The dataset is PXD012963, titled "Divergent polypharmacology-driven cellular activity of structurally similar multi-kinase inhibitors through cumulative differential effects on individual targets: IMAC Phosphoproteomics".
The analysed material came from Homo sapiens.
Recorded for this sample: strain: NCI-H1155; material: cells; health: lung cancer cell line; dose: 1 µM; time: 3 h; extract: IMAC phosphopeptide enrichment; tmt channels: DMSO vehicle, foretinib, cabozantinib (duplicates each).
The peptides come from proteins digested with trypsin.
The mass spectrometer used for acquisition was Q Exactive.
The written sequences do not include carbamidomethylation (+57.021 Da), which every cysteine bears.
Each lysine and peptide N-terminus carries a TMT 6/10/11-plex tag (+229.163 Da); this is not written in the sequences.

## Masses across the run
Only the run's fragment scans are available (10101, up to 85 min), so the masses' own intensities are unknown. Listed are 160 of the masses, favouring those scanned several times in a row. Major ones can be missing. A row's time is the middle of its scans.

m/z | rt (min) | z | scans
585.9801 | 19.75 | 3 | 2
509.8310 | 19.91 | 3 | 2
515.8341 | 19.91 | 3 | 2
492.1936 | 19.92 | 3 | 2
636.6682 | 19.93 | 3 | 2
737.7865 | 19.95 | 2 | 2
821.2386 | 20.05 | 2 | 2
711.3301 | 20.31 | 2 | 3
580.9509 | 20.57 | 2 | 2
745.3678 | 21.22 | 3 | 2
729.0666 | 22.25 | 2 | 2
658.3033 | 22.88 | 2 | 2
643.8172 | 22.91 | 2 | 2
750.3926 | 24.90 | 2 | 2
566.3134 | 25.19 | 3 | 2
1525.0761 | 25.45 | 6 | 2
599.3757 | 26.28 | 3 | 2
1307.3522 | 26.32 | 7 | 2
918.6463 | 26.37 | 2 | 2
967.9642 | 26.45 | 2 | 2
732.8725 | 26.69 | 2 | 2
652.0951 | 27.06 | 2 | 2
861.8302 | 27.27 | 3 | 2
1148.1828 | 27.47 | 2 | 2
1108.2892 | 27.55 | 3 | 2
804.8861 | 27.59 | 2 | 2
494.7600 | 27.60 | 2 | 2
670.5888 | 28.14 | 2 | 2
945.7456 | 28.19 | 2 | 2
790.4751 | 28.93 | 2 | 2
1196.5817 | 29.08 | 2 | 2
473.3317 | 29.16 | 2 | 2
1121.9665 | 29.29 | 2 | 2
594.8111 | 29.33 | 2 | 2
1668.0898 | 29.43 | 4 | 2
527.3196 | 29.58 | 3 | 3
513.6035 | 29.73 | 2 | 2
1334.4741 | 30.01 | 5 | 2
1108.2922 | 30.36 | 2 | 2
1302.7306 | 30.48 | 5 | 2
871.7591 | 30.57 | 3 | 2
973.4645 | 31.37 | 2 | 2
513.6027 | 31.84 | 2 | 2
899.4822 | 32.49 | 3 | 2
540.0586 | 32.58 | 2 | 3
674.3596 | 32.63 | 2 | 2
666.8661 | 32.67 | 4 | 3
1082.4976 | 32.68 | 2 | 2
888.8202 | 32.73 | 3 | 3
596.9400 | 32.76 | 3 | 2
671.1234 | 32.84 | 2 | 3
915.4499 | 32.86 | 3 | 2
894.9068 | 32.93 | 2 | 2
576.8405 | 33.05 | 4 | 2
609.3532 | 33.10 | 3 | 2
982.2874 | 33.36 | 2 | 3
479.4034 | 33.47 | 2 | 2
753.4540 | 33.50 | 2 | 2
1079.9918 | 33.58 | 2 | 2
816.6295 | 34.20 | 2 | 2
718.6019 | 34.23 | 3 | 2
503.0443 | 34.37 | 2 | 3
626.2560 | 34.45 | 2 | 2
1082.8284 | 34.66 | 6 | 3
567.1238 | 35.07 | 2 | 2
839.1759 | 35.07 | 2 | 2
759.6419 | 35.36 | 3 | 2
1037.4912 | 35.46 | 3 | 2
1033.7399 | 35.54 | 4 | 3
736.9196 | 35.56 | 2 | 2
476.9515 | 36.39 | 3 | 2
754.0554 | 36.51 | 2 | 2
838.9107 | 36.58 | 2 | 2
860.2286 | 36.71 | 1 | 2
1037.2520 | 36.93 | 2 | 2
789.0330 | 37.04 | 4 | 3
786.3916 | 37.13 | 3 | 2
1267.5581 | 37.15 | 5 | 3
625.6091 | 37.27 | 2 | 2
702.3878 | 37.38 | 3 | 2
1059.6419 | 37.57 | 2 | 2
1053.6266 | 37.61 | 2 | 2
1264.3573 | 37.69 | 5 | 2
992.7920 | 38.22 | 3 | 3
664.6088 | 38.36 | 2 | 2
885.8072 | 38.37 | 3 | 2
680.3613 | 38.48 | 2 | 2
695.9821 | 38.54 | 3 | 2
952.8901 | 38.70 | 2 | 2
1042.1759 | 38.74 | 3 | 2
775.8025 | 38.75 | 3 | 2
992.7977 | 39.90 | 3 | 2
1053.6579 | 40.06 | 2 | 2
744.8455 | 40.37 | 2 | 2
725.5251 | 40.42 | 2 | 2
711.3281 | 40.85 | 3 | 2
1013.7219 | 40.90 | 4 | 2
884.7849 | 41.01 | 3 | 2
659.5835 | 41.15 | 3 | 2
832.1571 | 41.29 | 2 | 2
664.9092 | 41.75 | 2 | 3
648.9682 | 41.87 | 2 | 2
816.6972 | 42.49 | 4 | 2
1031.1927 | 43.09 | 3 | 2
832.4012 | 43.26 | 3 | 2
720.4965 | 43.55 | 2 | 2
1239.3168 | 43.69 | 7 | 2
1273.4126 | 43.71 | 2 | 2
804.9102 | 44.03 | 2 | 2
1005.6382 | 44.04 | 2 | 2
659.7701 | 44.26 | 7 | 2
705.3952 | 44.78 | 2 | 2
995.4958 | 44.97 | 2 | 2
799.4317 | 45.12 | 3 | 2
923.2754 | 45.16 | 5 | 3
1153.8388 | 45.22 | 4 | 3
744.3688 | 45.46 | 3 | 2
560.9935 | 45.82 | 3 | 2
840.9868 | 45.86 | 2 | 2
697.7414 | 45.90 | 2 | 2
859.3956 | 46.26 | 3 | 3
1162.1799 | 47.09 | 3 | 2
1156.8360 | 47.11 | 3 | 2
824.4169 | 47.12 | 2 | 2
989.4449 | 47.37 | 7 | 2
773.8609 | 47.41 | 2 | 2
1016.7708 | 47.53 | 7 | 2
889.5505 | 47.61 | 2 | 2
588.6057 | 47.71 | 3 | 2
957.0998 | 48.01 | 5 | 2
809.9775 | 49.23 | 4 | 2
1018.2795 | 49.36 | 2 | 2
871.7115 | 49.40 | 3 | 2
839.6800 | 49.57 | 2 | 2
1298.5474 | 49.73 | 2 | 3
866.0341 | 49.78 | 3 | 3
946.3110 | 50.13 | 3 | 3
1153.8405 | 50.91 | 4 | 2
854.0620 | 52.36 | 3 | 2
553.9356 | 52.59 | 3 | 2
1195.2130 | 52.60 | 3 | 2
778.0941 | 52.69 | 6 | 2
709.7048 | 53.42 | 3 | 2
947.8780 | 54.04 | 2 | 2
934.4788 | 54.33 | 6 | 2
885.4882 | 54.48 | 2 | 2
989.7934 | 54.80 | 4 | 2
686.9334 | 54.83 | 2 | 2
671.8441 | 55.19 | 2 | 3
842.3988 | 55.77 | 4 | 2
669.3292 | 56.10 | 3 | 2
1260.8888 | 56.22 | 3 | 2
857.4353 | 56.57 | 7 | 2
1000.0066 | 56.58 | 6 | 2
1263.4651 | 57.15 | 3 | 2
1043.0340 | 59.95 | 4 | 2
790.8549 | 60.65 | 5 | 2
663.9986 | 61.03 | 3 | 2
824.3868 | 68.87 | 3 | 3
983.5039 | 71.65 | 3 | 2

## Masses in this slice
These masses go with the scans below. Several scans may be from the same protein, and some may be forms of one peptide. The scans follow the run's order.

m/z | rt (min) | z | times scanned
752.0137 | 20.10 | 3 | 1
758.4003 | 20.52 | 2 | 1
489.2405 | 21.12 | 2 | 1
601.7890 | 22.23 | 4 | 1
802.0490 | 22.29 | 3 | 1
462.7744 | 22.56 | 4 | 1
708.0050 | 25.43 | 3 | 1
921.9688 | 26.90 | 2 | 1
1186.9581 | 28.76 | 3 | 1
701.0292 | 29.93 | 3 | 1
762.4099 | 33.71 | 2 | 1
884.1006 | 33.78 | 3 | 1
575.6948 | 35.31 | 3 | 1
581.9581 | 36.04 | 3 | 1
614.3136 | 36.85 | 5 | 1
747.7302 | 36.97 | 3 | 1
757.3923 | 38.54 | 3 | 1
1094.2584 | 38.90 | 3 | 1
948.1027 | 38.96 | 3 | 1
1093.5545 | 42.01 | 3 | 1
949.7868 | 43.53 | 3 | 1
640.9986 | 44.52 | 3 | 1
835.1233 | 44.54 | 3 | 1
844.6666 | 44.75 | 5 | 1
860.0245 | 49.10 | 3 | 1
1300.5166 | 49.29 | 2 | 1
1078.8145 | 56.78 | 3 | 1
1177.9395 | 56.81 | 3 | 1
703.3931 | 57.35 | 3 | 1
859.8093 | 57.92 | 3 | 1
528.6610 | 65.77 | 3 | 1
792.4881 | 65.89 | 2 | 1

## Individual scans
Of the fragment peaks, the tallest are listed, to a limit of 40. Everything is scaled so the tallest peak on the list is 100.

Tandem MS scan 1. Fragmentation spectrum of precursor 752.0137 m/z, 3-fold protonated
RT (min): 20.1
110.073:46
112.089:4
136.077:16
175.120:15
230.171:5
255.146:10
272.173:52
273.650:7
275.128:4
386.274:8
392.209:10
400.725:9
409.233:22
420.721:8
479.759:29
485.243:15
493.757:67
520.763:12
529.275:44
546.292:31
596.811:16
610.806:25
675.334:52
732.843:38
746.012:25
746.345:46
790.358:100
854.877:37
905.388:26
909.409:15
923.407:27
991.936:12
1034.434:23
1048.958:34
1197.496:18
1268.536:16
Interpreted peaks:
175.120,y1 +R
272.173,y2 +P
409.233,y3 +H
546.292,y4 +H
273.650,y4 2+
675.334,y5 +E
790.358,y6 +D
905.388,y7 +D
1034.434,y8 +E
1197.496,y9 +Y
1268.536,y10 +A
386.274,b1 +R
400.725,b4 2+ +HYN
493.757,b6 2+ +GE
529.275,b7 2+ +A
610.806,b8 2+ +Y
732.843,b10 2+ +ED
854.877,b12 2+ +DE
923.407,b13 2+ +H
991.936,b14 2+ +H
255.146,y2-NH3
392.209,y3-NH3
420.721,b5-NH3 2+
485.243,b6-NH3 2+
520.763,b7-NH3 2+
746.012,p-H2O 3+
746.345,p-NH3 3+
275.128,HH internal
110.073,Imm-H
112.089,Imm-R-NH3
136.077,Imm-Y
230.171,intact tag
Rank 1: RHYNGEAYEDDEHHPR - confident, 99%
Protein: DnaJ homolog subfamily A member 1 (DNAJA1, P31689)

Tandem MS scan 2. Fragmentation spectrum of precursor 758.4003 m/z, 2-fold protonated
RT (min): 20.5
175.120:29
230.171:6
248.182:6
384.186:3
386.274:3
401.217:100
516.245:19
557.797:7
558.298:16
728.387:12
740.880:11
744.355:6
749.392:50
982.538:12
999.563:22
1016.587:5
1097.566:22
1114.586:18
Interpreted peaks:
175.120,y1 +R
401.217,y3 +PE
516.245,y4 +D
744.355,y6 +LD
386.274,b1 +R
999.563,b6
1114.586,b7 +D
557.797,b7 2+
384.186,y3-NH3
982.538,b6-NH3
1097.566,b7-NH3
749.392,p-NH3 2+
230.171,intact tag
558.298,b7 2+ isotope
Rank 1: RRNDLDDPER with an M+1 precursor - confident, 99%
Protein: Splicing factor 3B subunit 3 (SF3B3, Q15393)

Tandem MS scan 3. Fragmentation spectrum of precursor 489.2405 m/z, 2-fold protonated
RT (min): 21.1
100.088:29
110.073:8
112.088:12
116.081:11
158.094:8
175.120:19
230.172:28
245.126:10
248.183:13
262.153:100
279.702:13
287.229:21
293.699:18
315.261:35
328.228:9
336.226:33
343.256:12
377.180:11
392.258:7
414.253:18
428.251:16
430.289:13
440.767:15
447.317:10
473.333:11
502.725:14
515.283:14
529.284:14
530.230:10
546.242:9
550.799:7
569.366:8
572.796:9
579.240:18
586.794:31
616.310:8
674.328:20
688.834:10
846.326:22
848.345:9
Interpreted peaks: nothing assigned
Rank 1: no peptide assigned

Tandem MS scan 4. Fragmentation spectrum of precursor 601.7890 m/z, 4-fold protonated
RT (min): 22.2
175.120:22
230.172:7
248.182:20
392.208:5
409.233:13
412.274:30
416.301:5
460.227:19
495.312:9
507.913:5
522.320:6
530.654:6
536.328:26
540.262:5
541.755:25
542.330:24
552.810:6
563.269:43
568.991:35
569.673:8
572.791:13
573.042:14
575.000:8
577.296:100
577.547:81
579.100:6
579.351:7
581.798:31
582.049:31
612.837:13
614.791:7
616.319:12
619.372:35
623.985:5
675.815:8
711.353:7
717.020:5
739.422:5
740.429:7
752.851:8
Interpreted peaks:
175.120,y1 +R
409.233,y3 +PH
522.320,y4 +L
619.372,y5 +P
460.227,b2 +DD
541.755,b7 2+
507.913,b11 3+
540.262,b12 3+ +P
392.208,y3-NH3
612.837,y11-H3PO4 2+
675.815,b9-NH3 2+
752.851,b11-NH3 2+
577.296,p-H3PO4 4+
230.172,intact tag
577.547,p-H3PO4 4+ isotope
Rank 1: DDTSRYDERPGPS[Phospho]PLPHR - probable, 90%
Protein: U1 small nuclear ribonucleoprotein 70 kDa (SNRNP70, P08621)

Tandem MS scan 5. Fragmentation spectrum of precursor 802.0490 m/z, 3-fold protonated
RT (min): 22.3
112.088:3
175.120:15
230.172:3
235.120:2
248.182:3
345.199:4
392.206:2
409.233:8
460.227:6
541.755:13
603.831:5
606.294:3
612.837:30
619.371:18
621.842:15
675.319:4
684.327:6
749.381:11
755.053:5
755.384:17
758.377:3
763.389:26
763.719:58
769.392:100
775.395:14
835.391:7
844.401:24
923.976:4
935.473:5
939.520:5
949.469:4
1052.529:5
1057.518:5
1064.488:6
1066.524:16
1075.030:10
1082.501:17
Same neutral mass as scan 4, in a different charge state and at about the same time. Shared peaks include scan 4's b2, b7 2+, y1, y3 and y5.
Interpreted peaks:
175.120,y1 +R
409.233,y3 +PH
619.371,y5 +PL
345.199,b1 +D
460.227,b2 +D
1082.501,b7
541.755,b7 2+
684.327,b9 2+ +ER
392.206,y3-NH3
939.520,y9-H3PO4
612.837,y11-H3PO4 2+
923.976,y16-H3PO4 2+
949.469,b6-H2O
1064.488,b7-H2O
675.319,b9-H2O 2+
844.401,b13-H3PO4 2+
1066.524,b17-H3PO4 2+
769.392,p-H3PO4 3+
235.120,PH internal
112.088,Imm-R-NH3
230.172,intact tag
Rank 1: DDTSRYDERPGPS[Phospho]PLPHR - probable, 90%
Protein: U1 small nuclear ribonucleoprotein 70 kDa (SNRNP70, P08621)

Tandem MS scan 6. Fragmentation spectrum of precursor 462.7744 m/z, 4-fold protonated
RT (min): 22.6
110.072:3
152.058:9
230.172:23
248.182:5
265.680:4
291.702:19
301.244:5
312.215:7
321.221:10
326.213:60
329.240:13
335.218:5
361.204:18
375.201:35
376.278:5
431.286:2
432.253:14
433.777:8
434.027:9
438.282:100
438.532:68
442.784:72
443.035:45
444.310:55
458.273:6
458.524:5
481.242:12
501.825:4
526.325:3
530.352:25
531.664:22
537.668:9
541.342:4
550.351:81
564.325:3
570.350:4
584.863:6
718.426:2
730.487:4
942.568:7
Interpreted peaks:
376.278,y1 +K
530.352,y3 +PG
265.680,y3 2+
444.310,y4 2+ +K
501.825,y5 2+ +D
550.351,y6 2+ +P
329.240,b1 +V
291.702,b3 2+ +PR
375.201,b4 2+ +S[Phospho]
481.242,b6 2+ +PD
541.342,y6-H2O 2+
584.863,y7-H3PO4 2+
326.213,b4-H3PO4 2+
432.253,b6-H3PO4 2+
301.244,a1
438.282,p-H3PO4 4+
458.273,p-H2O 4+
458.524,p-NH3 4+
570.350,PDK internal
230.172,intact tag
438.532,p-H3PO4 4+ isotope
Rank 1: VPRS[Phospho]PDKPGK - confident, 99%
Protein: Hepatocyte nuclear factor 3-beta (FOXA2, Q9Y261)

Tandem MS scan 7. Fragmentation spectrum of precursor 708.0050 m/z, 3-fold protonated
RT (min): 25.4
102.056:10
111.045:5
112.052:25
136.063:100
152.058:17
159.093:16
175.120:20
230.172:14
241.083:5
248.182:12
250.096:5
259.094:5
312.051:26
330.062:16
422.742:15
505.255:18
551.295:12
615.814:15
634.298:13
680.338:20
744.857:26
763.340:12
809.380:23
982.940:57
Interpreted peaks:
175.120,y1 +R
505.255,y4 +GSW
634.298,y5 +E
763.340,y6 +E
422.742,b5 2+
551.295,b7 2+ +QE
615.814,b8 2+ +E
680.338,b9 2+ +E
744.857,b10 2+ +E
809.380,b11 2+ +E
102.056,Imm-E
159.093,Imm-W
230.172,intact tag
Rank 1: SLREEQEEEEEGSWR - confident, 99%
Protein: GRB10-interacting GYF protein 1 (GIGYF1, O75420)

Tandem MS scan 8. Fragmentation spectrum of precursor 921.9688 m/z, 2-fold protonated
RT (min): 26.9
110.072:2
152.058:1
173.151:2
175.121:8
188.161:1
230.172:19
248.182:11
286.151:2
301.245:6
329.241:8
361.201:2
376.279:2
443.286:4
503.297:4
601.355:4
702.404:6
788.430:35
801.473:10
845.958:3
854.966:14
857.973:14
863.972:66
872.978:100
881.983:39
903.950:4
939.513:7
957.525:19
Interpreted peaks:
175.121,y1 +R
503.297,y4 +SLQ
788.430,y7 +PST
329.241,b1 +V
443.286,b2 +N
601.355,b4 +GT
702.404,b5 +T
801.473,b6 +V
286.151,y2-NH3
957.525,b8-H3PO4
301.245,a1
872.978,p-H3PO4 2+
230.172,intact tag
Rank 1: VNGTTVSS[Phospho]PSTSLQR - probable, 90%; or VNGTTVS[Phospho]SPSTSLQR - unlikely, 10%
These differ only in where the modification sits.
Protein: Dystrophin (DMD, P11532)

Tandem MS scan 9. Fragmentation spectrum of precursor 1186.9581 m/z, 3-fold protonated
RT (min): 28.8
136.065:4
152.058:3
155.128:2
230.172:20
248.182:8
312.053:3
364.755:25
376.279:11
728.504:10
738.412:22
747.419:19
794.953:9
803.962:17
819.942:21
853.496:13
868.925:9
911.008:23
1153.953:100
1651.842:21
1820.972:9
Interpreted peaks:
376.279,y1 +K
728.504,y4 +PVR
364.755,y4 2+
868.925,y14 2+
747.419,b11 2+
803.962,b12 2+ +L
853.496,b13 2+ +V
911.008,b14 2+ +D
819.942,y14-H3PO4 2+
738.412,b11-H2O 2+
794.953,b12-H2O 2+
230.172,intact tag
Rank 1: KVTGTEGSSSTLVDYTSTSSTGGS[Phospho]PVRK with an M+2 precursor - unlikely, 30%; or KVTGTEGSSSTLVDYT[Phospho]STSSTGGSPVRK with an M+2 precursor - unlikely, 10%; or KVTGTEGSSSTLVDYTS[Phospho]TSSTGGSPVRK with an M+2 precursor - unlikely, 5%; or none of these - possible, 55%
These differ only in where the modification sits.
Protein: E3 ubiquitin-protein ligase RBBP6 (RBBP6, Q7Z6E9), if the peptide is right

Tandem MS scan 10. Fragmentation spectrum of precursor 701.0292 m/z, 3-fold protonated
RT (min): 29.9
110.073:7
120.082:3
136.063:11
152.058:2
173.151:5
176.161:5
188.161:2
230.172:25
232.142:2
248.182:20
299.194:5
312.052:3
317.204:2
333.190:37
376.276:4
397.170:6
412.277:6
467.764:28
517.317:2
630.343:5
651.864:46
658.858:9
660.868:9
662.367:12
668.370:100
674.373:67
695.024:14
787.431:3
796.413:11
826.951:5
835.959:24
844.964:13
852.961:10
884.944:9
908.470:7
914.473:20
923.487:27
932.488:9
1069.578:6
Interpreted peaks:
232.142,y2 +GR
333.190,y3 +T
467.764,y6 2+ +KED
630.343,y9 2+ +PLD
658.858,y10 2+ +G
796.413,y13 2+ +STS
852.961,y14 2+ +I
397.170,b1 +S[Phospho]
884.944,b12 2+
412.277,b2-H3PO4
1069.578,b9-H3PO4
835.959,b12-H3PO4 2+
668.370,p-H3PO4 3+
695.024,p-H2O 3+
230.172,intact tag
Rank 1: S[Phospho]ISTSGPLDKEDTGR - likely, 75%; or SISTS[Phospho]GPLDKEDTGR - unlikely, 15%; or SIST[Phospho]SGPLDKEDTGR - unlikely, 10%
These differ only in where the modification sits.
Protein: C-myc promoter-binding protein (DENND4A, Q7Z401)

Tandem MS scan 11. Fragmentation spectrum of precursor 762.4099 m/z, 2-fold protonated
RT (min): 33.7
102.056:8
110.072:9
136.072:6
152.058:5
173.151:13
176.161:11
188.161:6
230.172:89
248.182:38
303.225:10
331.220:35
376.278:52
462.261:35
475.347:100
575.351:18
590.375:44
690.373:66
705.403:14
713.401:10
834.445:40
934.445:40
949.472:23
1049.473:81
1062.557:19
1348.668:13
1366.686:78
Interpreted peaks:
376.278,y1 +K
475.347,y2 +V
590.375,y3 +D
705.403,y4 +D
834.445,y5 +E
949.472,y6 +D
1062.557,y7 +L
331.220,b1 +T
462.261,b2 +M
575.351,b3 +L
690.373,b4 +D
934.445,b6 +ED
1049.473,b7 +D
303.225,a1
102.056,Imm-E
230.172,intact tag
Rank 1: TMLDEDDVK - confident, 99%
Protein: ATP-dependent RNA helicase DHX8 (DHX8, Q14562)

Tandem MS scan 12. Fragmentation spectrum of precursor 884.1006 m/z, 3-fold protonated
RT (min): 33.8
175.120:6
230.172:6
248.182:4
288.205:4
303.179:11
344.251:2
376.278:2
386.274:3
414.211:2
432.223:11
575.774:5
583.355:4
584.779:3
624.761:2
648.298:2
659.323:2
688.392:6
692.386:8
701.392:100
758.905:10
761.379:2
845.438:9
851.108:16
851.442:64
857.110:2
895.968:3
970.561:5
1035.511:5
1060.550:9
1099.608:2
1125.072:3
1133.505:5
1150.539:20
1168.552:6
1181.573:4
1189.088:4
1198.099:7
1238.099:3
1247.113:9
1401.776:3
Interpreted peaks:
175.120,y1 +R
303.179,y2 +Q
432.223,y3 +E
648.298,y5 +TD
761.379,y6 +I
1401.776,y9 +PWK
701.392,y9 2+
758.905,y10 2+ +D
386.274,b1 +R
688.392,b4 +QSS
624.761,b8 2+
1238.099,b16 2+
414.211,y3-H2O
692.386,y9-H2O 2+
583.355,b3-H2O
1035.511,b7-H3PO4
1150.539,b8-H3PO4
575.774,b8-H3PO4 2+
895.968,b11-H3PO4 2+
1060.550,b14-H3PO4 2+
1125.072,b15-H3PO4 2+
851.108,p-H3PO4 3+
970.561,PWKITD internal
230.172,intact tag
851.442,p-H3PO4 3+ isotope
Rank 1: RQSSS[Phospho]YDDPWKITDEQR with an M+1 precursor - likely, 70%; or RQS[Phospho]SSYDDPWKITDEQR with an M+1 precursor - unlikely, 15%; or RQSS[Phospho]SYDDPWKITDEQR with an M+1 precursor - unlikely, 10%
These differ only in where the modification sits.
Protein: RalBP1-associated Eps domain-containing protein 1 (REPS1, Q96D71)

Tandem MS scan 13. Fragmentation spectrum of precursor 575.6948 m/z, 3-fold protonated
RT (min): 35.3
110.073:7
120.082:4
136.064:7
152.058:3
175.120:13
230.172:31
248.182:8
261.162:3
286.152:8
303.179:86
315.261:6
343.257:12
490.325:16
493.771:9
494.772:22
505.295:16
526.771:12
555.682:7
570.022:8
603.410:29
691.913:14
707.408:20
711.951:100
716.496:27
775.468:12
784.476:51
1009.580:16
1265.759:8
Interpreted peaks:
175.120,y1 +R
303.179,y2 +Q
775.468,y4 +KD
1009.580,y6 +PH
505.295,y6 2+
691.913,y9 2+ +FLL
343.257,b1 +L
490.325,b2 +F
603.410,b3 +L
716.496,b4 +L
711.951,b8 2+
286.152,y2-NH3
315.261,a1
570.022,p-NH3 3+
261.162,FL internal
707.408,PHKD internal
110.073,Imm-H
120.082,Imm-F
230.172,intact tag
Rank 1: LFLLPHKDQR - confident, 99%
Protein: FACT complex subunit SSRP1 (SSRP1, Q08945)

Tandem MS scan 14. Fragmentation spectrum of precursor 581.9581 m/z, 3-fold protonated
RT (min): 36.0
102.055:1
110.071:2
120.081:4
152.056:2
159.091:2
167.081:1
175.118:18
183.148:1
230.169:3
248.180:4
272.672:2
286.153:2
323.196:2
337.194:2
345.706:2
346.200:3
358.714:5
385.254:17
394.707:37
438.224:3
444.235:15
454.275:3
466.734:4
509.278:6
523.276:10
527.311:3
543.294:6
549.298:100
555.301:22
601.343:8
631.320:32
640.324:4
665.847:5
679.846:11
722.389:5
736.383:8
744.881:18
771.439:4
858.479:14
Interpreted peaks:
175.118,y1 +R
385.254,y3 +PI
272.672,b3 2+ +ASR
337.194,b4 2+ +E
394.707,b5 2+ +D
438.224,b6 2+ +S
466.734,b7 2+ +G
523.276,b8 2+ +L
454.275,y4-H3PO4
601.343,y5-H3PO4
858.479,y8-H3PO4
527.311,b3-NH3
631.320,b10-H3PO4 2+
679.846,b11-H3PO4 2+
736.383,b12-H3PO4 2+
549.298,p-H3PO4 3+
102.055,Imm-E
120.081,Imm-F
230.169,intact tag
Rank 1: ASREDSGLFS[Phospho]PIR - confident, 99%
Protein: A-kinase anchor protein 11 (AKAP11, Q9UKA4)

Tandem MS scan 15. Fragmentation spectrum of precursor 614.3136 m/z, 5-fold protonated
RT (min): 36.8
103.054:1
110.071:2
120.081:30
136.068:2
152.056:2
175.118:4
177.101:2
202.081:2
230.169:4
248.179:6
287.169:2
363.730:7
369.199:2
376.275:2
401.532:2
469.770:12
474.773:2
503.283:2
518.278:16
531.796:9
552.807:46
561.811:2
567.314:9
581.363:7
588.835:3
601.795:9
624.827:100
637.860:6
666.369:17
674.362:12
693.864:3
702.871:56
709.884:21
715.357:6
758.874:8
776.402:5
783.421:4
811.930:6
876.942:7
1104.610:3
Interpreted peaks:
175.118,y1 +R
369.199,y3 +GH
363.730,y4 2+ +K
469.770,y6 2+ +PD
601.795,y8 2+ +PS[Phospho]
401.532,y8 3+
715.357,y11 2+ +GGI
758.874,y12 2+ +S
474.773,b6 2+
503.283,b7 2+ +G
531.796,b8 2+ +G
567.314,b9 2+ +A
624.827,b10 2+ +D
674.362,b11 2+ +V
702.871,b12 2+ +G
776.402,b13 2+ +F
876.942,b16 2+ +SGG
1104.610,y8-H3PO4
552.807,y8-H3PO4 2+
637.860,y10-H3PO4 2+
666.369,y11-H3PO4 2+
709.884,y12-H3PO4 2+
783.421,y13-H3PO4 2+
811.930,y14-H3PO4 2+
693.864,b12-H2O 2+
202.081,SGG internal
110.071,Imm-H
120.081,Imm-F
230.169,intact tag
Rank 1: RQSSIFGGADVGFSGGIPS[Phospho]PDKGHR - confident, 99%
Protein: UV radiation resistance-associated gene protein (UVRAG, Q9P2Y5)

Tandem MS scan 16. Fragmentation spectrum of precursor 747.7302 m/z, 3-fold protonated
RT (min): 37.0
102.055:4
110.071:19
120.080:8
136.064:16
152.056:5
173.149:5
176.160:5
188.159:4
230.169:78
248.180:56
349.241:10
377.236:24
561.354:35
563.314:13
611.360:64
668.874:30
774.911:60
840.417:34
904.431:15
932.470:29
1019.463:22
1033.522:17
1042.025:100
Interpreted peaks:
561.354,y3 +GQK
611.360,y7 2+
668.874,y8 2+ +D
774.911,y10 2+ +PD
932.470,y12 2+ +WE
377.236,b1 +F
563.314,b2 +W
904.431,b5 +EPD
1019.463,b6 +D
840.417,b10 2+
349.241,a1
102.055,Imm-E
120.080,Imm-F
230.169,intact tag
Rank 1: FWEPDDSTKDGQK with an M+1 precursor - confident, 99%
Protein: Pumilio homolog 2 (PUM2, Q8TB72)

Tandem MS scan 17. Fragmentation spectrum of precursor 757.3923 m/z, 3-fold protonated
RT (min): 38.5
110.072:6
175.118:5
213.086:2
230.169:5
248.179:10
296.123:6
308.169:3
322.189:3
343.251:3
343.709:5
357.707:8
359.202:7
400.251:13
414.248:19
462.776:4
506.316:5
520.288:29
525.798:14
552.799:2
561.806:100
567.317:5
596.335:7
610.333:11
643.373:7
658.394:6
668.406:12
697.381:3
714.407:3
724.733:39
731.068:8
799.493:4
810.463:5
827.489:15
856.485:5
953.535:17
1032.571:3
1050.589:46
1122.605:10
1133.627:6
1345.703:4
Interpreted peaks:
175.118,y1 +R
359.202,y3 +PS
668.406,y6 +PLV
856.485,y8 +ST
953.535,y9 +P
1050.589,y10 +P
525.798,y10 2+
714.407,b4
357.707,b4 2+
827.489,b5 +I
414.248,b5 2+
462.776,b6 2+ +P
520.288,b7 2+ +D
1032.571,y10-H2O
1133.627,y11-H3PO4
567.317,y11-H3PO4 2+
1345.703,y13-H3PO4
697.381,b4-NH3
810.463,b5-NH3
1122.605,b8-H3PO4
561.806,b8-H3PO4 2+
610.333,b9-H3PO4 2+
799.493,a5
724.733,p-H3PO4 3+
213.086,PD internal
230.169,intact tag
Rank 1: DRNVIPDT[Phospho]PPSTPLVPSR - confident, 99%
Protein: A-kinase anchor protein 11 (AKAP11, Q9UKA4)

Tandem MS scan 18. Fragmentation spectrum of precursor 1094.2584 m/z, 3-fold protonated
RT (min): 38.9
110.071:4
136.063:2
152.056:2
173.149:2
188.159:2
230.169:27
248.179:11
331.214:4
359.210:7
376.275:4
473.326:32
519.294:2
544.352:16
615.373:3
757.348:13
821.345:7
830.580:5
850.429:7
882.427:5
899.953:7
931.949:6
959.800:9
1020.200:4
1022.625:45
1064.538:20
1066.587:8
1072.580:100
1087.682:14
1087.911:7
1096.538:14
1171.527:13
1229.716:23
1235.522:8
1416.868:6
Interpreted peaks:
376.275,y1 +K
473.326,y2 +P
830.580,y3 +K
1087.682,y5 +WA
544.352,y5 2+
1416.868,y8 +TLD
1022.625,y12 2+
1229.716,y16 2+
359.210,b1 +E
821.345,b5
1235.522,b9
882.427,b12 2+ +GNK
931.949,b13 2+ +V
1096.538,b16 2+ +TLD
757.348,b5-CH4SO
1171.527,b9-CH4SO
331.214,a1
1087.911,p-NH3 3+
230.169,intact tag
Rank 1: EAM[Oxidation]EDGEIDGNKVTLDWAKPK with an M+2 precursor - probable, 90%
Protein: Nucleolin (NCL, P19338)

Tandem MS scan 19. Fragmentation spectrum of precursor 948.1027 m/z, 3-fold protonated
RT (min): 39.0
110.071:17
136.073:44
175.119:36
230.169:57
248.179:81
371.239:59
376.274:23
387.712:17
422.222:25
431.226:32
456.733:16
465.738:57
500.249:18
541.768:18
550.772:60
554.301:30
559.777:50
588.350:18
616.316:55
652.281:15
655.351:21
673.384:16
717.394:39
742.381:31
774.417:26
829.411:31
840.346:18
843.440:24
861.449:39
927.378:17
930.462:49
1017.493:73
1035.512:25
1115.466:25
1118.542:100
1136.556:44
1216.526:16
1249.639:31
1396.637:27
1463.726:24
Interpreted peaks:
175.119,y1 +R
371.239,y3 +PV
652.281,y6 +GGS[Phospho]
840.346,y8 +ST
927.378,y9 +S
1115.466,y11 +ST
1216.526,y12 +T
588.350,b4
717.394,b5 +E
774.417,b6 +G
861.449,b7 +S
1035.512,b9 +SS
1136.556,b10 +T
1249.639,b11 +L
1463.726,b13 +VD
554.301,y6-H3PO4
655.351,y7-H3PO4
742.381,y8-H3PO4
829.411,y9-H3PO4
465.738,y10-H3PO4 2+
559.777,y12-H3PO4 2+
1396.637,y14-H3PO4
843.440,b7-H2O
930.462,b8-H2O
1017.493,b9-H2O
1118.542,b10-H2O
136.073,Imm-Y
230.169,intact tag
Rank 1: VTGTEGSSSTLVDYTSTSSTGGS[Phospho]PVR - confident, 99%
Protein: E3 ubiquitin-protein ligase RBBP6 (RBBP6, Q7Z6E9)

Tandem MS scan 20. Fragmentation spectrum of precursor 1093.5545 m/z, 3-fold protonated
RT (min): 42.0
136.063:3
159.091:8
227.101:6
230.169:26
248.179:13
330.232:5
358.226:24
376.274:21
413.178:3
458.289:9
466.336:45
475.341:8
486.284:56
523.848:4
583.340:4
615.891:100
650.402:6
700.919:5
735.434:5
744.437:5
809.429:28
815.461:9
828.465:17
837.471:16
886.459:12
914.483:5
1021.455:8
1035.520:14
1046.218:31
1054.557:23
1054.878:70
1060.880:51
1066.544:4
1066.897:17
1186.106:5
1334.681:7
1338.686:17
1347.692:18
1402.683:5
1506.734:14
Interpreted peaks:
376.274,y1 +K
475.341,y2 +V
466.336,y4 2+ +KV
523.848,y5 2+ +D
615.891,y7 2+ +PS
886.459,y12 2+
358.226,b1 +Q
486.284,b2 +Q
583.340,b3 +P
809.429,b5 +PE
1035.520,b7 +PE
1334.681,b9 +WI
1506.734,b11 +GD
650.402,y8-H3PO4 2+
700.919,y9-H3PO4 2+
744.437,y10-H3PO4 2+
837.471,y12-H3PO4 2+
1347.692,y21-H3PO4 2+
330.232,a1
458.289,a2
227.101,PE internal
413.178,PEW internal
159.091,Imm-W
230.169,intact tag
Rank 1: QQPPEPEWIGDGESTS[Phospho]PSDKVVK with an M+1 precursor - probable, 95%
Protein: ATP-binding cassette sub-family F member 1 (ABCF1, Q8NE71)

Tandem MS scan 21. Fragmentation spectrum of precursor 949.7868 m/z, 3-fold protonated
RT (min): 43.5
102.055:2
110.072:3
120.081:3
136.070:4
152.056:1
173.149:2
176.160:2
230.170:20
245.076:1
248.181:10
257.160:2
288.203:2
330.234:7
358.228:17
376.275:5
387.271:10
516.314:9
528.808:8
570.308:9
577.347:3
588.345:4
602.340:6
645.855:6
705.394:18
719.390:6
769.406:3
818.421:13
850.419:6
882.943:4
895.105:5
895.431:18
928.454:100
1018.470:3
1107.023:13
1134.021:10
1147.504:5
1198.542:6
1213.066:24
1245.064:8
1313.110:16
Interpreted peaks:
387.271,y3 +IRV
516.314,y4 +E
1018.470,y8
1147.504,y9 +E
1245.064,y18 2+
358.228,b1 +Q
570.308,b3 +PD
528.808,b5 2+ +KE
602.340,b6 2+ +F
645.855,b7 2+ +S
719.390,b8 2+ +F
850.419,b10 2+ +M[Oxidation]D
257.160,y2-NH3
1213.066,y18-CH4SO 2+
330.234,a1
102.055,Imm-E
120.081,Imm-F
230.170,intact tag
Rank 1: QPDKEFSFM[Oxidation]DEEEEDEIRV with an M+1 precursor - confident, 99%
Protein: Cdc42 effector protein 4 (CDC42EP4, Q9H3Q1)

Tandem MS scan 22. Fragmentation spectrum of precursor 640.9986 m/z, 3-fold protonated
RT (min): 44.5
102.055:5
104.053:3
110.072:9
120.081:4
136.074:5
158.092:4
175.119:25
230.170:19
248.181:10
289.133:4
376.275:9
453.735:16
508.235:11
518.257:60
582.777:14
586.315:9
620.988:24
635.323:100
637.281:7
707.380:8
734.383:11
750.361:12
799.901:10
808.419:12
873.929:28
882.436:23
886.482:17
Interpreted peaks:
175.119,y1 +R
508.235,y4 +AMM
637.281,y5 +E
750.361,y6 +L
453.735,y7 2+ +R
518.257,y8 2+ +E
582.777,y9 2+ +E
886.482,b5
586.315,b7 2+ +ER
707.380,b9 2+ +LE
808.419,b11 2+ +AM
873.929,b12 2+ +M
158.092,y1-NH3
289.133,y2-NH3
734.383,b10-NH3 2+
799.901,b11-NH3 2+
635.323,p-NH3 3+
102.055,Imm-E
104.053,Imm-M
230.170,intact tag
Rank 1: LREEEERLEAMMR - confident, 99%
Protein: MAP7 domain-containing protein 2 (MAP7D2, Q96T17)

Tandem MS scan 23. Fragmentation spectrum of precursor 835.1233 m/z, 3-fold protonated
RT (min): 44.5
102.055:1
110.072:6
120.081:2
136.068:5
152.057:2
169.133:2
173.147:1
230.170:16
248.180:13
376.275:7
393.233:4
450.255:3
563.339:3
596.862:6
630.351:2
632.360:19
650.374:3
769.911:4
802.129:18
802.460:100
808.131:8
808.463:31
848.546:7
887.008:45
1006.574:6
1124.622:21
Interpreted peaks:
376.275,y1 +K
848.546,y5
596.862,y8 2+ +STR
887.008,y14 2+
393.233,b1 +Y
450.255,b2 +G
563.339,b3 +L
1006.574,y17-H3PO4 2+
632.360,b4-H3PO4
802.129,p-H3PO4 3+
102.055,Imm-E
230.170,intact tag
802.460,p-H3PO4 3+ isotope
Rank 1: YGLS[Phospho]PGPVTESTRPVYLK with an M+1 precursor - probable, 85%; or none of these - unlikely, 15%
Protein: Inner nuclear membrane protein Man1 (LEMD3, Q9Y2U8)

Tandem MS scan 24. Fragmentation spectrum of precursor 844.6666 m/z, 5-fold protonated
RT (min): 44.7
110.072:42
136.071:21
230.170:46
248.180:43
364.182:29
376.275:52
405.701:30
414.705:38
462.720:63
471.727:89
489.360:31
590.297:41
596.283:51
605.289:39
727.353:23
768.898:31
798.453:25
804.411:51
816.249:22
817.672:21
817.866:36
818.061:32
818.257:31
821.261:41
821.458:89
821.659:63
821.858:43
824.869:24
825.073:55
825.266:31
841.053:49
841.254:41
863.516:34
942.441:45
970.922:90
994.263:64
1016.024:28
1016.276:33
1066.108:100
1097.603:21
Interpreted peaks:
376.275,y1 +K
1066.108,y15 2+
970.922,y20 3+
590.297,b4
727.353,b5 +H
364.182,b5 2+
414.705,b6 2+ +T
942.441,b7 +N
471.727,b7 2+
405.701,b6-H2O 2+
462.720,b7-H2O 2+
605.289,b10-H3PO4 2+
110.072,Imm-H
230.170,intact tag
Rank 1: TGSDHTNPTS[Phospho]PLLVKPSDLLEENKINSSVK with an M+2 precursor - possible, 55%; or TGSDHTNPT[Phospho]SPLLVKPSDLLEENKINSSVK with an M+2 precursor - unlikely, 5%; or none of these - possible, 40%
These differ only in where the modification sits.
Protein: RalBP1-associated Eps domain-containing protein 1 (REPS1, Q96D71), if the peptide is right

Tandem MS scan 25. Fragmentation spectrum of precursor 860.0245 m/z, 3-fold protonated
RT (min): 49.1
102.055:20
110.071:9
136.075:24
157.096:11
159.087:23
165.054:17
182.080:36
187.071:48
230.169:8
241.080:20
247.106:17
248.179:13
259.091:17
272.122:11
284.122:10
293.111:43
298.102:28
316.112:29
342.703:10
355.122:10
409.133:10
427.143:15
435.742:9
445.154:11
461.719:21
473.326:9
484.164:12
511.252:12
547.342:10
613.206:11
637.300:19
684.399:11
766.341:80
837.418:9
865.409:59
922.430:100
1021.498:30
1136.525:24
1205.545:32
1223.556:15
Interpreted peaks:
182.080,y1 +Y
637.300,b3 +DYE
766.341,b4 +E
865.409,b5 +V
922.430,b6 +G
1021.498,b7 +V
1136.525,b8 +D
1223.556,b9 +S
293.111,y2-H2O
1205.545,b9-H2O
837.418,a5
157.096,VG internal
187.071,EG internal
241.080,EE-H2O internal
259.091,EE internal
272.122,GVD internal
298.102,EGE-H2O internal
316.112,EGE internal
445.154,EGEE internal
102.055,Imm-E
136.075,Imm-Y
230.169,intact tag
Rank 1: DYEEVGVDSVEGEGEEEGEEY - probable, 90%
Protein: Tubulin alpha-1A chain (TUBA1A, Q71U36) (or a close relative)

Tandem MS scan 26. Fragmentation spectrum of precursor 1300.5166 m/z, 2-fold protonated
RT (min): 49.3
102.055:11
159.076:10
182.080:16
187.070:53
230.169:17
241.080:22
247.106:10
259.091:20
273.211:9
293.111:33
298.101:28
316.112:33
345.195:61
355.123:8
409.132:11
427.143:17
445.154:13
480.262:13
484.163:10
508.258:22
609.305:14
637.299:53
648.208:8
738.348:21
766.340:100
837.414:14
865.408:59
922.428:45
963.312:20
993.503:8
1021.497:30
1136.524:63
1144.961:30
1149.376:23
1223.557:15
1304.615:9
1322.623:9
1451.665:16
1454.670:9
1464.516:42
Compared with scan 25, the neutral mass is about 21.97 Da heavier. The peaks in common include that scan's b3, b4, b5, b6, b7, b8, b9 and y1.
Interpreted peaks:
182.080,y1 +Y
648.208,y5
963.312,y8 +GEE
1149.376,y10 +GE
1464.516,y13 +SVE
345.195,b1 +D
508.258,b2 +Y
637.299,b3 +E
766.340,b4 +E
865.408,b5 +V
922.428,b6 +G
1021.497,b7 +V
1136.524,b8 +D
1223.557,b9 +S
1322.623,b10 +V
1451.665,b11 +E
293.111,y2-H2O
1304.615,b10-H2O
480.262,a2
609.305,a3
738.348,a4
837.414,a5
993.503,a7
159.076,EG-CO internal
187.070,EG internal
241.080,EE-H2O internal
259.091,EE internal
298.101,EGE-H2O internal
316.112,EGE internal
445.154,EGEE internal
102.055,Imm-E
230.169,intact tag
Rank 1: DYEEVGVDSVEGEGEEEGEEY + a sodium ion in place of a proton (+21.982 Da) (site open) - probable, 90%
Protein: Tubulin alpha-1A chain (TUBA1A, Q71U36) (or a close relative)

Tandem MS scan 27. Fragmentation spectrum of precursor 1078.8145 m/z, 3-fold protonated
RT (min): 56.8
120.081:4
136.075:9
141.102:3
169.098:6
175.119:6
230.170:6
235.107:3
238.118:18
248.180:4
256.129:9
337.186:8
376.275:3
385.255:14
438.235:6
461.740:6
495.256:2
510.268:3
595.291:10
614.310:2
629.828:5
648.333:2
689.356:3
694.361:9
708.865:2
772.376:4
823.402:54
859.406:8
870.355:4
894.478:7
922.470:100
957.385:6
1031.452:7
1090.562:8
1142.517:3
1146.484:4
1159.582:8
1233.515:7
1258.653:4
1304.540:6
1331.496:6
Interpreted peaks:
175.119,y1 +R
385.255,y3 +PL
870.355,y7
957.385,y8 +S
1331.496,y12
595.291,b3 +YSD
694.361,b4 +V
823.402,b5 +E
922.470,b6 +V
1090.562,b8 +PA
614.310,y5-H3PO4
772.376,y7-H3PO4
859.406,y8-H3PO4
1031.452,y10-H3PO4
1146.484,y11-H3PO4
1233.515,y12-H3PO4
1159.582,b9-H2O
1258.653,b10-H2O
894.478,a6
141.102,PA-CO internal
169.098,PA internal
235.107,SF internal
238.118,PAS-H2O internal
256.129,PAS internal
120.081,Imm-F
136.075,Imm-Y
230.170,intact tag
Rank 1: YSDVEVPASVTGYSFASDGDSGTCS[Phospho]PLR with an M+1 precursor - confident, 98%
Protein: Alpha-adducin (ADD1, P35611)

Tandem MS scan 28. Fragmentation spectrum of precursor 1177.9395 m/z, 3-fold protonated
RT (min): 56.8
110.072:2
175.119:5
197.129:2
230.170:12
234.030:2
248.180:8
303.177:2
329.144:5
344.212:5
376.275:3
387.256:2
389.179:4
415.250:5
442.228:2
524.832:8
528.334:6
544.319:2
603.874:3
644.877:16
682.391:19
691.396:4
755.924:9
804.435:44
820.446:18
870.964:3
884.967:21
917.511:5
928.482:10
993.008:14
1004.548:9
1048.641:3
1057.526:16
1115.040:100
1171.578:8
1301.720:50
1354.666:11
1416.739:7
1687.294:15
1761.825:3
Interpreted peaks:
175.119,y1 +R
303.177,y2 +Q
544.319,y4 +QL
804.435,y6 +PY
917.511,y7 +I
1004.548,y8 +S
1301.720,y11 +PVT
1416.739,y12 +D
344.212,b1 +N
415.250,b2 +A
528.334,b3 +L
691.396,b4 +Y
524.832,b5 2+ +K
682.391,b7 2+ +WE
755.924,b8 2+ +F
820.446,b9 2+ +E
884.967,b10 2+ +E
928.482,b11 2+ +S
993.008,b12 2+ +E
1057.526,b13 2+ +E
1115.040,b14 2+ +D
1354.666,b19-H2O 2+
387.256,a2
197.129,PV internal
389.179,PYQ internal
230.170,intact tag
Rank 1: NALYKWEFEESEEDPVTSIPYQLQR with an M+2 precursor - confident, 99%
Protein: Ubiquitin carboxyl-terminal hydrolase 47 (USP47, Q96K76)

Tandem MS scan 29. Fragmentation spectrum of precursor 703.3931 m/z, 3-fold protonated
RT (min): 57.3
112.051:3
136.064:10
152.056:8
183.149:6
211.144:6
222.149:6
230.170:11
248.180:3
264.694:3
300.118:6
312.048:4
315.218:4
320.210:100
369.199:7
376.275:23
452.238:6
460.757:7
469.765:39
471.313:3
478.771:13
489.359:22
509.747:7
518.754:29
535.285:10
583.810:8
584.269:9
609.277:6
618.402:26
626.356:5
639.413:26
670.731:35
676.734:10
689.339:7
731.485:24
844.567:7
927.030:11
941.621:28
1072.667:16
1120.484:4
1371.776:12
Interpreted peaks:
376.275,y1 +K
489.359,y2 +L
618.402,y3 +E
731.485,y4 +L
844.567,y5 +L
941.621,y6 +P
471.313,y6 2+
1072.667,y7 +M
1371.776,y10 +PSD
222.149,b2 2+ +GR
369.199,b4 2+ +LT[Phospho]
518.754,b7 2+ +PSD
584.269,b8 2+ +M
689.339,b10 2+ +PL
639.413,b4-H3PO4
320.210,b4-H3PO4 2+
452.238,b6-H2O 2+
469.765,b7-H3PO4 2+
509.747,b7-H2O 2+
535.285,b8-H3PO4 2+
583.810,b9-H3PO4 2+
670.731,p-H3PO4 3+
183.149,PL-CO internal
211.144,PL internal
300.118,PSD internal
230.170,intact tag
Rank 1: GRLT[Phospho]PSDMPLLELK - confident, 99%
Protein: Activating signal cointegrator 1 complex subunit 2 (ASCC2, Q9H1I8)

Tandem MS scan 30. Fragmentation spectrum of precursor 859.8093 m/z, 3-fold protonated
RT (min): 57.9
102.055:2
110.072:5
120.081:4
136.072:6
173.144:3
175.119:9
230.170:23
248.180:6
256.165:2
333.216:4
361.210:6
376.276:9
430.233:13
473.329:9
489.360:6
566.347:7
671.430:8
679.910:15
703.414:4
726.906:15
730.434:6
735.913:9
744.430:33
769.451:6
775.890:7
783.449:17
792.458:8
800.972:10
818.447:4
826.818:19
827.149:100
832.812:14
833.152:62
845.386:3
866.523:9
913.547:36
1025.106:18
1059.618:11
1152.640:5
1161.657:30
Interpreted peaks:
175.119,y1 +R
703.414,y7
913.547,y9 +PI
866.523,y14 2+
1025.106,y17 2+ +GFI
361.210,b1 +M
845.386,b5
775.890,b9 2+
1059.618,y18-H3PO4 2+
430.233,b2-H3PO4
726.906,b9-H3PO4 2+
783.449,b10-H3PO4 2+
333.216,a1
826.818,p-H3PO4 3+
120.081,Imm-F
230.170,intact tag
827.149,p-H3PO4 3+ isotope
Rank 1: MS[Phospho]GFIYQGKIPIAGTVVTR with an M+1 precursor - probable, 90%
Protein: Rho guanine nucleotide exchange factor 6 (ARHGEF6, Q15052)

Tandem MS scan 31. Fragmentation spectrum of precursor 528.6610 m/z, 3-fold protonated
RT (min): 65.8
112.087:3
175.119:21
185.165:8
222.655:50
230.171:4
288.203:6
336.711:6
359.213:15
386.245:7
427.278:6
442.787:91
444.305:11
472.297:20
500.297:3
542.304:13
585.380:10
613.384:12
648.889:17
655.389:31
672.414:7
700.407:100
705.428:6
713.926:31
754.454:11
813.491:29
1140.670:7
Interpreted peaks:
175.119,y1 +R
288.203,y2 +I
444.305,y3 +R
222.655,y3 2+
672.414,y5 +LD
336.711,y5 2+
386.245,y6 2+ +V
442.787,y7 2+ +L
500.297,y8 2+ +D
613.384,y10 2+ +II
359.213,b1 +E
472.297,b2 +I
585.380,b3 +I
700.407,b4 +D
813.491,b5 +L
1140.670,b8 +VLD
648.889,b9 2+ +R
705.428,b10 2+ +I
427.278,y3-NH3
542.304,y4-NH3
655.389,y5-NH3
754.454,y6-NH3
112.087,Imm-R-NH3
230.171,intact tag
Rank 1: EIIDLVLDRIR - confident, 99%
Protein: Tubulin alpha-1A chain (TUBA1A, Q71U36) (or a close relative)

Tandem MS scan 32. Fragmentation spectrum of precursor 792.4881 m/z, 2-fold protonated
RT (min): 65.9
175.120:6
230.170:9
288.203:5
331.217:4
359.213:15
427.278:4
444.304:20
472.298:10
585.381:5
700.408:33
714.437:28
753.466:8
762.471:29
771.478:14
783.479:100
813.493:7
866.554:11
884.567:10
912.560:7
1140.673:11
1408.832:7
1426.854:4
The same neutral mass as scan 31, at another charge and at about the same time. Shared peaks include that scan's b2, b3, b4, b5, b8, y1, y2 and y3.
Interpreted peaks:
175.120,y1 +R
288.203,y2 +I
444.304,y3 +R
771.478,y6 +VLD
884.567,y7 +L
359.213,b1 +E
472.298,b2 +I
585.381,b3 +I
700.408,b4 +D
813.493,b5 +L
912.560,b6 +V
1140.673,b8 +LD
427.278,y3-NH3
753.466,y6-H2O
866.554,y7-H2O
331.217,a1
783.479,p-H2O 2+
230.170,intact tag
Rank 1: EIIDLVLDRIR - confident, 99%
Protein: Tubulin alpha-1A chain (TUBA1A, Q71U36) (or a close relative)

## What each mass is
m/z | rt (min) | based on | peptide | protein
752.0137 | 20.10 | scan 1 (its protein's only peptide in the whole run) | RHYNGEAYEDDEHHPR | DNAJA1 (rests on one peptide)
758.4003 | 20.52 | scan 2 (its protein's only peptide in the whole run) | RRNDLDDPER with an M+1 precursor | SF3B3 (rests on one peptide)
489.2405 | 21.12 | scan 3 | unknown | -
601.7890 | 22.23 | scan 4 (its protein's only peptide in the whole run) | DDTSRYDERPGPS[Phospho]PLPHR | SNRNP70 (rests on one peptide)
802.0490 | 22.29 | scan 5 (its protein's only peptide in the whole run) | DDTSRYDERPGPS[Phospho]PLPHR | SNRNP70 (rests on one peptide)
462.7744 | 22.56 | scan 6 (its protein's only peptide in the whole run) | VPRS[Phospho]PDKPGK | FOXA2 (rests on one peptide)
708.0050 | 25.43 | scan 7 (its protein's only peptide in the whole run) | SLREEQEEEEEGSWR | GIGYF1 (rests on one peptide)
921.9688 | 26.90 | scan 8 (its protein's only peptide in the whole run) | VNGTTVSS[Phospho]PSTSLQR (site uncertain) | DMD (rests on one peptide)
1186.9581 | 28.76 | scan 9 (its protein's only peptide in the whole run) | KVTGTEGSSSTLVDYTSTSSTGGS[Phospho]PVRK with an M+2 precursor (only a guess) | RBBP6, if the peptide is right (rests on one peptide)
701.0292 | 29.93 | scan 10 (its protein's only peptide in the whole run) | S[Phospho]ISTSGPLDKEDTGR (site uncertain) | DENND4A (rests on one peptide)
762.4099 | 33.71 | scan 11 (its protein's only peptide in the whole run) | TMLDEDDVK | DHX8 (rests on one peptide)
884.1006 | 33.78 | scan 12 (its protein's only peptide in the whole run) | RQSSS[Phospho]YDDPWKITDEQR with an M+1 precursor (site uncertain) | REPS1 (rests on one peptide)
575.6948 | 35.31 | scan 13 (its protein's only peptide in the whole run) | LFLLPHKDQR | SSRP1 (rests on one peptide)
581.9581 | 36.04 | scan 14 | ASREDSGLFS[Phospho]PIR | AKAP11
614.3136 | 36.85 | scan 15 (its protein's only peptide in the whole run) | RQSSIFGGADVGFSGGIPS[Phospho]PDKGHR | UVRAG (rests on one peptide)
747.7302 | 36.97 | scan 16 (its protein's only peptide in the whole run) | FWEPDDSTKDGQK with an M+1 precursor | PUM2 (rests on one peptide)
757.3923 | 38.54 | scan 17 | DRNVIPDT[Phospho]PPSTPLVPSR | AKAP11
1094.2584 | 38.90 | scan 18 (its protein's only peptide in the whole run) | EAM[Oxidation]EDGEIDGNKVTLDWAKPK with an M+2 precursor | NCL (rests on one peptide)
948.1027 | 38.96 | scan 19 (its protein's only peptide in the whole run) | VTGTEGSSSTLVDYTSTSSTGGS[Phospho]PVR | RBBP6 (rests on one peptide)
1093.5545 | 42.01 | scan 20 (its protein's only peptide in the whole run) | QQPPEPEWIGDGESTS[Phospho]PSDKVVK with an M+1 precursor | ABCF1 (rests on one peptide)
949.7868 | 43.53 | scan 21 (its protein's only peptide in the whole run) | QPDKEFSFM[Oxidation]DEEEEDEIRV with an M+1 precursor | CDC42EP4 (rests on one peptide)
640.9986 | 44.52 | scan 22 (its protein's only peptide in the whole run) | LREEEERLEAMMR | MAP7D2 (rests on one peptide)
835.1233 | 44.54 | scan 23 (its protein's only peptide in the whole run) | YGLS[Phospho]PGPVTESTRPVYLK with an M+1 precursor | LEMD3 (rests on one peptide)
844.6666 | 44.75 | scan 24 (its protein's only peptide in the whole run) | TGSDHTNPTS[Phospho]PLLVKPSDLLEENKINSSVK with an M+2 precursor (uncertain) | REPS1, if the peptide is right (rests on one peptide)
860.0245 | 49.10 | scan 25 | DYEEVGVDSVEGEGEEEGEEY | TUBA1A (or a close relative)
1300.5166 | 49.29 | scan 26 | DYEEVGVDSVEGEGEEEGEEY + a sodium ion in place of a proton (+21.982 Da) (site open) | TUBA1A (or a close relative)
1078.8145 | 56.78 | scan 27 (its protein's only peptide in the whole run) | YSDVEVPASVTGYSFASDGDSGTCS[Phospho]PLR with an M+1 precursor | ADD1 (rests on one peptide)
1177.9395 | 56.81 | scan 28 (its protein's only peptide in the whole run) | NALYKWEFEESEEDPVTSIPYQLQR with an M+2 precursor | USP47 (rests on one peptide)
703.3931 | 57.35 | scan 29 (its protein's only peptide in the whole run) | GRLT[Phospho]PSDMPLLELK | ASCC2 (rests on one peptide)
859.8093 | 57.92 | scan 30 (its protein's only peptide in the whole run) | MS[Phospho]GFIYQGKIPIAGTVVTR with an M+1 precursor | ARHGEF6 (rests on one peptide)
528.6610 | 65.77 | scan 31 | EIIDLVLDRIR | TUBA1A (or a close relative)
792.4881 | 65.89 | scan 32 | EIIDLVLDRIR | TUBA1A (or a close relative)

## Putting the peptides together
- Scans 14 and 17: 2 peptides of A-kinase anchor protein 11 (AKAP11, Q9UKA4). These scans cover residues 439-451 and 1093-1110 of its 1901 residues.
- Scans 25, 26, 31 and 32: 2 peptides of Tubulin alpha-1A chain (TUBA1A, Q71U36). These scans cover residues 113-123 and 431-451 of its 451 residues. Each could also come from a close relative.